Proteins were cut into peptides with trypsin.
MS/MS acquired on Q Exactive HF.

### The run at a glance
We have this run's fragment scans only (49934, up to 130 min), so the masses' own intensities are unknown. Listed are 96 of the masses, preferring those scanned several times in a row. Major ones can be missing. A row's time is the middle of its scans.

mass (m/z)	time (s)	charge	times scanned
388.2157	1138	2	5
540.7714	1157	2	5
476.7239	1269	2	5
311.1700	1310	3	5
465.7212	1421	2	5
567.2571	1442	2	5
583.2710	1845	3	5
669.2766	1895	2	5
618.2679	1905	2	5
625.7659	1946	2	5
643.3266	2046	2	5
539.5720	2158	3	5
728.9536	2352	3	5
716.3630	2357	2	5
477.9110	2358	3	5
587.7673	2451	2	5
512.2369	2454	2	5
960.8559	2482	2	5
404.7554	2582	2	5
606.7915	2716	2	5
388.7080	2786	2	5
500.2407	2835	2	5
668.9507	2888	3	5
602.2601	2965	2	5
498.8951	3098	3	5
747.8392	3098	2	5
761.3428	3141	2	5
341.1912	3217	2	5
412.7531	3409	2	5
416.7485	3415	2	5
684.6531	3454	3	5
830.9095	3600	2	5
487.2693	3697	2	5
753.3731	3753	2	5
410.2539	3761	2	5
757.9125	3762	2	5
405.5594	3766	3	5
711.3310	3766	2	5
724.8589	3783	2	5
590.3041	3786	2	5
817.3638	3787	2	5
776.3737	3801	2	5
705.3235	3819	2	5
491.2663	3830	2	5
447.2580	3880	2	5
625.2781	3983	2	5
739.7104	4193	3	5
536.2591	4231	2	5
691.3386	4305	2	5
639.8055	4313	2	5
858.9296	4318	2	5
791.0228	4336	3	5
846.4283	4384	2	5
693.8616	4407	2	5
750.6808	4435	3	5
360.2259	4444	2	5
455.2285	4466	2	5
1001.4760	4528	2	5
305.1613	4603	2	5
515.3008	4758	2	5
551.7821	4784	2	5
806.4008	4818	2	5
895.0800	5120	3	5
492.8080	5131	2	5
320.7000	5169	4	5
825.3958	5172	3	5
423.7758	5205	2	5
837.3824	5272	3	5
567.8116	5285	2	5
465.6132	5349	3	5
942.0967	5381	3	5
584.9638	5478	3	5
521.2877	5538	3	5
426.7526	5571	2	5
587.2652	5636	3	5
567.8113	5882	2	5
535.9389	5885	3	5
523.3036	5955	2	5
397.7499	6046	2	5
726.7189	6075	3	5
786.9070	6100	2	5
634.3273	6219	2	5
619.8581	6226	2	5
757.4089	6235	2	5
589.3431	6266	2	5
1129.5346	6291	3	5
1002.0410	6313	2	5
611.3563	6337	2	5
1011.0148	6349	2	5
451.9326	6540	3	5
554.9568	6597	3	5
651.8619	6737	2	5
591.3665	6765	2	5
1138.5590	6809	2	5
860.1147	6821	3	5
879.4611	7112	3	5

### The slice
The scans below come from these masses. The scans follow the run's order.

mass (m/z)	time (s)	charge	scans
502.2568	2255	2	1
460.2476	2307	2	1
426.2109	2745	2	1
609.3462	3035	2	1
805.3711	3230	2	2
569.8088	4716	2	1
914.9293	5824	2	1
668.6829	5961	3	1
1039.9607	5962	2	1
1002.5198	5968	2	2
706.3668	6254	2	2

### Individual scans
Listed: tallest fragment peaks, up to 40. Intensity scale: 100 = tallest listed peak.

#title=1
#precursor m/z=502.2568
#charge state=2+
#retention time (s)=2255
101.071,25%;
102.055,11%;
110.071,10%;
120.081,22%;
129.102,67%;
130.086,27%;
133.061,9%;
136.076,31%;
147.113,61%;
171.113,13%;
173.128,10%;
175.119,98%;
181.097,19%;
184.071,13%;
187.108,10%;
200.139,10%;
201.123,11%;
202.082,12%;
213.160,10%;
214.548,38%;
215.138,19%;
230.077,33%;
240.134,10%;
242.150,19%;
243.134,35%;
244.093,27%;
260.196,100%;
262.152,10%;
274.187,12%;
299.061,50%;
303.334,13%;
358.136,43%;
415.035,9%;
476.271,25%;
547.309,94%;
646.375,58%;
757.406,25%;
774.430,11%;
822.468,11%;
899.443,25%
Sequence: NDQVATDLK [very high]
Fragment matches:
* 147.11 = y1
* 260.20 = y2
* 476.27 = y4
* 547.31 = y5
* 646.38 = y6
* 774.43 = y7
* 230.08 = b2
* 358.14 = b3
* 129.10 = y1-H2O
* 130.09 = y1-NH3
* 757.41 = y7-NH3
* 202.08 = a2
* 171.11 = VA internal
* 244.09 = DQ internal
* 101.07 = imm Q

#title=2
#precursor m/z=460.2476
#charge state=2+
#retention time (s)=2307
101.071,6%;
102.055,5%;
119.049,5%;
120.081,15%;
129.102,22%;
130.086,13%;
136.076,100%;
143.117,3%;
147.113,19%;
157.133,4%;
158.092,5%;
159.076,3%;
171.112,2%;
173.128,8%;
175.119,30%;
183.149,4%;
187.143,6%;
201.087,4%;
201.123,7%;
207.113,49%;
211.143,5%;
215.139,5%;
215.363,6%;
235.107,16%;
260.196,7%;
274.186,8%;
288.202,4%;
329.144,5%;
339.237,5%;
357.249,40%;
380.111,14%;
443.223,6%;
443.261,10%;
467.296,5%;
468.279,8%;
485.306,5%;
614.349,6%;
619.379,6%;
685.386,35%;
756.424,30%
Sequence: YAAEQPLK [very high]
Fragment matches:
* 147.11 = y1
* 260.20 = y2
* 357.25 = y3
* 485.31 = y4
* 614.35 = y5
* 685.39 = y6
* 756.42 = y7
* 235.11 = b2
* 129.10 = y1-H2O
* 130.09 = y1-NH3
* 339.24 = y3-H2O
* 467.30 = y4-H2O
* 468.28 = y4-NH3
* 207.11 = a2
* 183.15 = PL-CO internal
* 201.09 = AE internal
* 211.14 = PL internal
* 329.14 = AEQ internal
* 101.07 = imm Q
* 102.06 = imm E
* 136.08 = imm Y

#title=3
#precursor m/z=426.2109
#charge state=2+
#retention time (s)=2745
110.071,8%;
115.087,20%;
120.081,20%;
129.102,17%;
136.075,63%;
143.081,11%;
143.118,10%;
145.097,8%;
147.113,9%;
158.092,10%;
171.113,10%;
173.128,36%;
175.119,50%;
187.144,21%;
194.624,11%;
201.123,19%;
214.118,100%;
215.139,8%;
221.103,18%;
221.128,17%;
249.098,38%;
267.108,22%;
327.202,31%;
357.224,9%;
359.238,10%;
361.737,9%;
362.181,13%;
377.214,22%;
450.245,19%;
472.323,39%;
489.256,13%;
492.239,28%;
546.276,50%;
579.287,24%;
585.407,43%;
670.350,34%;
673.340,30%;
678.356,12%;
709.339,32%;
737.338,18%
Sequence: AAYGWQR [moderate]
Fragment matches:
* 175.12 = y1
* 489.26 = y3
* 546.28 = y4
* 709.34 = y5
* 143.08 = b2
* 158.09 = y1-NH3
* 115.09 = a2
* 136.08 = imm Y

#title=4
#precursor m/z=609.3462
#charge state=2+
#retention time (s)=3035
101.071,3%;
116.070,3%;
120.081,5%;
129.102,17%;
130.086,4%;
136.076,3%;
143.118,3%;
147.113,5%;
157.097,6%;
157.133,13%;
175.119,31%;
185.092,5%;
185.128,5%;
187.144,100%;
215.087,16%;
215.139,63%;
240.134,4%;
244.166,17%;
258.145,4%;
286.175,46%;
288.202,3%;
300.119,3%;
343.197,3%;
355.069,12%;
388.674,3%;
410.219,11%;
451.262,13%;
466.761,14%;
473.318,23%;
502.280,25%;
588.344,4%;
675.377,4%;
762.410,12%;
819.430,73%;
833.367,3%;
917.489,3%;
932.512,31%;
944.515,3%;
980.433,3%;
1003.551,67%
Sequence: TIALGSSDGLKR [very high]
Fragment matches:
* 175.12 = y1
* 473.32 = y4
* 588.34 = y5
* 675.38 = y6
* 762.41 = y7
* 819.43 = y8
* 410.22 = y8^2
* 932.51 = y9
* 466.76 = y9^2
* 1003.55 = y10
* 502.28 = y10^2
* 215.14 = b2
* 286.18 = b3
* 187.14 = a2
* 157.13 = IA-CO internal
* 185.13 = IA internal
* 240.13 = LGS-H2O internal
* 258.15 = LGS internal

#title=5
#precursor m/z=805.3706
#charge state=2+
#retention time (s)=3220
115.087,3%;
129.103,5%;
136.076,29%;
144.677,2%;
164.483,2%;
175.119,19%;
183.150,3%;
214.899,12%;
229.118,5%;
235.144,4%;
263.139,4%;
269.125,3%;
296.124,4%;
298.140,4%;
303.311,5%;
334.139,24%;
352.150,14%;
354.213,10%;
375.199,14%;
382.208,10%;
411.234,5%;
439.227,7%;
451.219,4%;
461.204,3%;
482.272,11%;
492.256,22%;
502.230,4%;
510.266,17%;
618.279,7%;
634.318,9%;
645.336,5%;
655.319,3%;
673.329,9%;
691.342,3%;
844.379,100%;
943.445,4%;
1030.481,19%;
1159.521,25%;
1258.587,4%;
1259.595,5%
Sequence: TSYVESVPEGADAER [very high]
Fragment matches:
* 175.12 = y1
* 375.20 = y3
* 618.28 = y6
* 844.38 = y8
* 943.45 = y9
* 1030.48 = y10
* 1159.52 = y11
* 1258.59 = y12
* 352.15 = b3
* 451.22 = b4
* 334.14 = b3-H2O
* 229.12 = VE internal
* 235.14 = YV-CO internal
* 263.14 = YV internal
* 136.08 = imm Y
* 1259.60 = y12 13C

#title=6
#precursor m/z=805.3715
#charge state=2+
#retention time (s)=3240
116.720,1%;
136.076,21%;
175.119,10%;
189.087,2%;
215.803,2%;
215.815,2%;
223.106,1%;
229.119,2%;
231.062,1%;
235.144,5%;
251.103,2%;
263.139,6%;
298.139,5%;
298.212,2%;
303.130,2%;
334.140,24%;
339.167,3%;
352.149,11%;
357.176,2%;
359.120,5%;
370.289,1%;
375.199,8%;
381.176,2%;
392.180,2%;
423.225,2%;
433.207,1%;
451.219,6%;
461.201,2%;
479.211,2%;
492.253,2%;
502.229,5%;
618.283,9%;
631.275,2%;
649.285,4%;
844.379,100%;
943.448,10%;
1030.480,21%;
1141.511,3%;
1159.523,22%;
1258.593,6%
The same precursor as scan 5 and at about the same time. Shared peaks include scan 5's y1, y3, y6, y8, y9, y10, y11 and y12.
Sequence: TSYVESVPEGADAER [very high]
Fragment matches:
* 175.12 = y1
* 375.20 = y3
* 618.28 = y6
* 844.38 = y8
* 943.45 = y9
* 1030.48 = y10
* 1159.52 = y11
* 1258.59 = y12
* 189.09 = b2
* 352.15 = b3
* 451.22 = b4
* 1141.51 = y11-H2O
* 334.14 = b3-H2O
* 433.21 = b4-H2O
* 649.29 = b6-H2O
* 423.23 = a4
* 223.11 = SY-CO internal
* 229.12 = VE internal
* 235.14 = YV-CO internal
* 251.10 = SY internal
* 263.14 = YV internal
* 392.18 = YVE internal
* 479.21 = SYVE internal
* 136.08 = imm Y

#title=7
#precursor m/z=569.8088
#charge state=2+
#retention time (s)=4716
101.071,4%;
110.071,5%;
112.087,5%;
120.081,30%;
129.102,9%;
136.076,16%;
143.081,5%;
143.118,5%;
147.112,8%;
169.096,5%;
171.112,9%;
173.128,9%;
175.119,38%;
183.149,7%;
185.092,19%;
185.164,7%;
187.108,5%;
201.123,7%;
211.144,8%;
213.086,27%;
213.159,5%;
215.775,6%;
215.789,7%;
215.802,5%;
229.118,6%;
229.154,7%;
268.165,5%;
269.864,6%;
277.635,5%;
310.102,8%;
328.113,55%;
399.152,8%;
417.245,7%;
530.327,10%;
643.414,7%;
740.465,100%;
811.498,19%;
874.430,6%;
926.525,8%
Sequence: DPDAPIILER [very high]
Fragment matches:
* 175.12 = y1
* 417.25 = y3
* 530.33 = y4
* 643.41 = y5
* 740.47 = y6
* 811.50 = y7
* 926.53 = y8
* 213.09 = b2
* 328.11 = b3
* 399.15 = b4
* 310.10 = b3-H2O
* 185.09 = a2
* 169.10 = AP internal
* 183.15 = PI-CO internal
* 211.14 = PI internal
* 112.09 = imm R-NH3

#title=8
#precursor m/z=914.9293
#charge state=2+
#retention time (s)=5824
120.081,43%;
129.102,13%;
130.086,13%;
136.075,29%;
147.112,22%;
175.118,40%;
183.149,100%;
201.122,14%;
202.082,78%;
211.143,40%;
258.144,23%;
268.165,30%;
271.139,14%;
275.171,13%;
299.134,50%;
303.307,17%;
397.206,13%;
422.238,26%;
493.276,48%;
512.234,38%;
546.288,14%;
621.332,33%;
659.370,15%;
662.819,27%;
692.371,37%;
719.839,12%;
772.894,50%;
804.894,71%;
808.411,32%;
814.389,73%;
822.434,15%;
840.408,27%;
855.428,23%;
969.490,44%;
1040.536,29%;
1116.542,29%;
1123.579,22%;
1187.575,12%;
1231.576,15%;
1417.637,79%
Sequence: SNPLGEDFNYAQAFQK [very high]
Fragment matches:
* 147.11 = y1
* 275.17 = y2
* 422.24 = y3
* 493.28 = y4
* 621.33 = y5
* 692.37 = y6
* 855.43 = y7
* 1116.54 = y9
* 1231.58 = y10
* 1417.64 = y12
* 814.39 = y14^2
* 202.08 = b2
* 299.13 = b3
* 129.10 = y1-H2O
* 130.09 = y1-NH3
* 258.14 = y2-NH3
* 271.14 = a3
* 183.15 = PL-CO internal
* 211.14 = PL internal
* 268.17 = PLG internal
* 397.21 = PLGE internal
* 512.23 = PLGED internal
* 120.08 = imm F
* 136.08 = imm Y

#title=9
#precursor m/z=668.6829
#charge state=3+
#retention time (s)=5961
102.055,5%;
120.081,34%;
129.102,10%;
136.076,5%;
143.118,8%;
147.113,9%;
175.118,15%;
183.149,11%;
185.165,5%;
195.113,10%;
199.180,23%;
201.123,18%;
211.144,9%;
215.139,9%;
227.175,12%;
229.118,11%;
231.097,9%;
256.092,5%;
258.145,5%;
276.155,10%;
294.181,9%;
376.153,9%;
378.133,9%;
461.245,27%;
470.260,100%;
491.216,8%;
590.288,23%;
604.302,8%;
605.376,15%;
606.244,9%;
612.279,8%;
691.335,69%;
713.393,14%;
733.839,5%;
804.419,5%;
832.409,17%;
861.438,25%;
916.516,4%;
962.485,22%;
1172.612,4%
Sequence: IITEM(+15.99)IDPLTGITEAQSR [very high]
Fragment matches:
* 175.12 = y1
* 461.25 = y4
* 590.29 = y5
* 691.34 = y6
* 804.42 = y7
* 861.44 = y8
* 962.49 = y9
* 1172.61 = y11
* 227.18 = b2
* 604.30 = b5
* 832.41 = b7
* 199.18 = a2
* 183.15 = PL-CO internal
* 201.12 = ID-CO internal
* 211.14 = PL internal
* 215.14 = IT internal
* 229.12 = ID internal
* 231.10 = TE internal
* 376.15 = M(+15.99)ID internal
* 378.13 = TEM(+15.99) internal
* 491.22 = ITEM(+15.99) internal
* 102.06 = imm E

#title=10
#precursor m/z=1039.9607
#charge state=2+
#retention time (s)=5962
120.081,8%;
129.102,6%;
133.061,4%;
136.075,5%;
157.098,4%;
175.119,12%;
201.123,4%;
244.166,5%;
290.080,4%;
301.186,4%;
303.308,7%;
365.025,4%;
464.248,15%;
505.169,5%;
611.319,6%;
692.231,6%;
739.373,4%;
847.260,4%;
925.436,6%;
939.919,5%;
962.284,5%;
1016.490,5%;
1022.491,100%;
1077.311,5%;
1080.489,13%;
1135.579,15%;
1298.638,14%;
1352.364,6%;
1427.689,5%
Sequence: ASGC(+57.02)EFEYLPGEGAFYGPK [very high]
Fragment matches:
* 244.17 = y2
* 301.19 = y3
* 464.25 = y4
* 611.32 = y5
* 739.37 = y7
* 925.44 = y9
* 1022.49 = y10
* 1135.58 = y11
* 1298.64 = y12
* 1427.69 = y13
* 505.17 = b5
* 129.10 = y1-H2O
* 290.08 = C(+57.02)E internal
* 120.08 = imm F
* 136.08 = imm Y

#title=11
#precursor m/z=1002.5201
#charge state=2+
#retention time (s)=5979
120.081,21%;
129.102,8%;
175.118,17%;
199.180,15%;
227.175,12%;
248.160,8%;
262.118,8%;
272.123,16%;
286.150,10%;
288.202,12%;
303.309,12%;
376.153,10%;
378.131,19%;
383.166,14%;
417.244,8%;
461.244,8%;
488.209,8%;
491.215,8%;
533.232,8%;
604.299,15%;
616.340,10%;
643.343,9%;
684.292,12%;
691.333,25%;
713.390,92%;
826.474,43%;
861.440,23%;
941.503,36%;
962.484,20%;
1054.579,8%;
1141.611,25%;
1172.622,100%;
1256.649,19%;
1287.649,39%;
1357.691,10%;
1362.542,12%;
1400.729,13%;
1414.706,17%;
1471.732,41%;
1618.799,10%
The same neutral mass as scan 9, in a different charge state and at about the same time. Recurring here: that scan's b2, b5, y1, y4, y6, y8, y9 and y11.
Sequence: IITEM(+15.99)IDPLTGITEAQSR [very high]
Fragment matches:
* 175.12 = y1
* 461.24 = y4
* 691.33 = y6
* 861.44 = y8
* 962.48 = y9
* 1172.62 = y11
* 1287.65 = y12
* 1400.73 = y13
* 227.18 = b2
* 604.30 = b5
* 199.18 = a2
* 376.15 = M(+15.99)ID internal
* 378.13 = TEM(+15.99) internal
* 491.22 = ITEM(+15.99) internal

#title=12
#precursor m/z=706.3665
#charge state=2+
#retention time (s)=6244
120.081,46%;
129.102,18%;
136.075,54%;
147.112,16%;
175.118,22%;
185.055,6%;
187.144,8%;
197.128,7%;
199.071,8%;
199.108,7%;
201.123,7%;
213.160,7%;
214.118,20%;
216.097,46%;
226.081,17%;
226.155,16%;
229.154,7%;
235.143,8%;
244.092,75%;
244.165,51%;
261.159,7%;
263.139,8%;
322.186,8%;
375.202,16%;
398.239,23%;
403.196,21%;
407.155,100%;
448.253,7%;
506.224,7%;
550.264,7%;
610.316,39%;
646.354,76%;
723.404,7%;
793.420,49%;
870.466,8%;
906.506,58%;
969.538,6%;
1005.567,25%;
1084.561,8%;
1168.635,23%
Sequence: NEYVLFPTGFPK [very high]
Fragment matches:
* 147.11 = y1
* 244.17 = y2
* 448.25 = y4
* 646.35 = y6
* 793.42 = y7
* 906.51 = y8
* 1005.57 = y9
* 1168.64 = y10
* 244.09 = b2
* 407.16 = b3
* 506.22 = b4
* 129.10 = y1-H2O
* 226.16 = y2-H2O
* 226.08 = b2-H2O
* 216.10 = a2
* 199.11 = PT internal
* 213.16 = VL internal
* 235.14 = YV-CO internal
* 261.16 = LF internal
* 263.14 = YV internal
* 403.20 = FPTG internal
* 120.08 = imm F
* 136.08 = imm Y

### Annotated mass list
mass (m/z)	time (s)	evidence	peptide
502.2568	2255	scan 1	NDQVATDLK
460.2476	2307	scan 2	YAAEQPLK
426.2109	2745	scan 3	AAYGWQR (uncertain)
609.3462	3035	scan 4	TIALGSSDGLKR
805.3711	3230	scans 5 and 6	TSYVESVPEGADAER
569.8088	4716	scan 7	DPDAPIILER
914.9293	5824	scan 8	SNPLGEDFNYAQAFQK
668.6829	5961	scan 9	IITEM(+15.99)IDPLTGITEAQSR
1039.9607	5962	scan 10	ASGC(+57.02)EFEYLPGEGAFYGPK
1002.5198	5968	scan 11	IITEM(+15.99)IDPLTGITEAQSR
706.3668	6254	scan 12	NEYVLFPTGFPK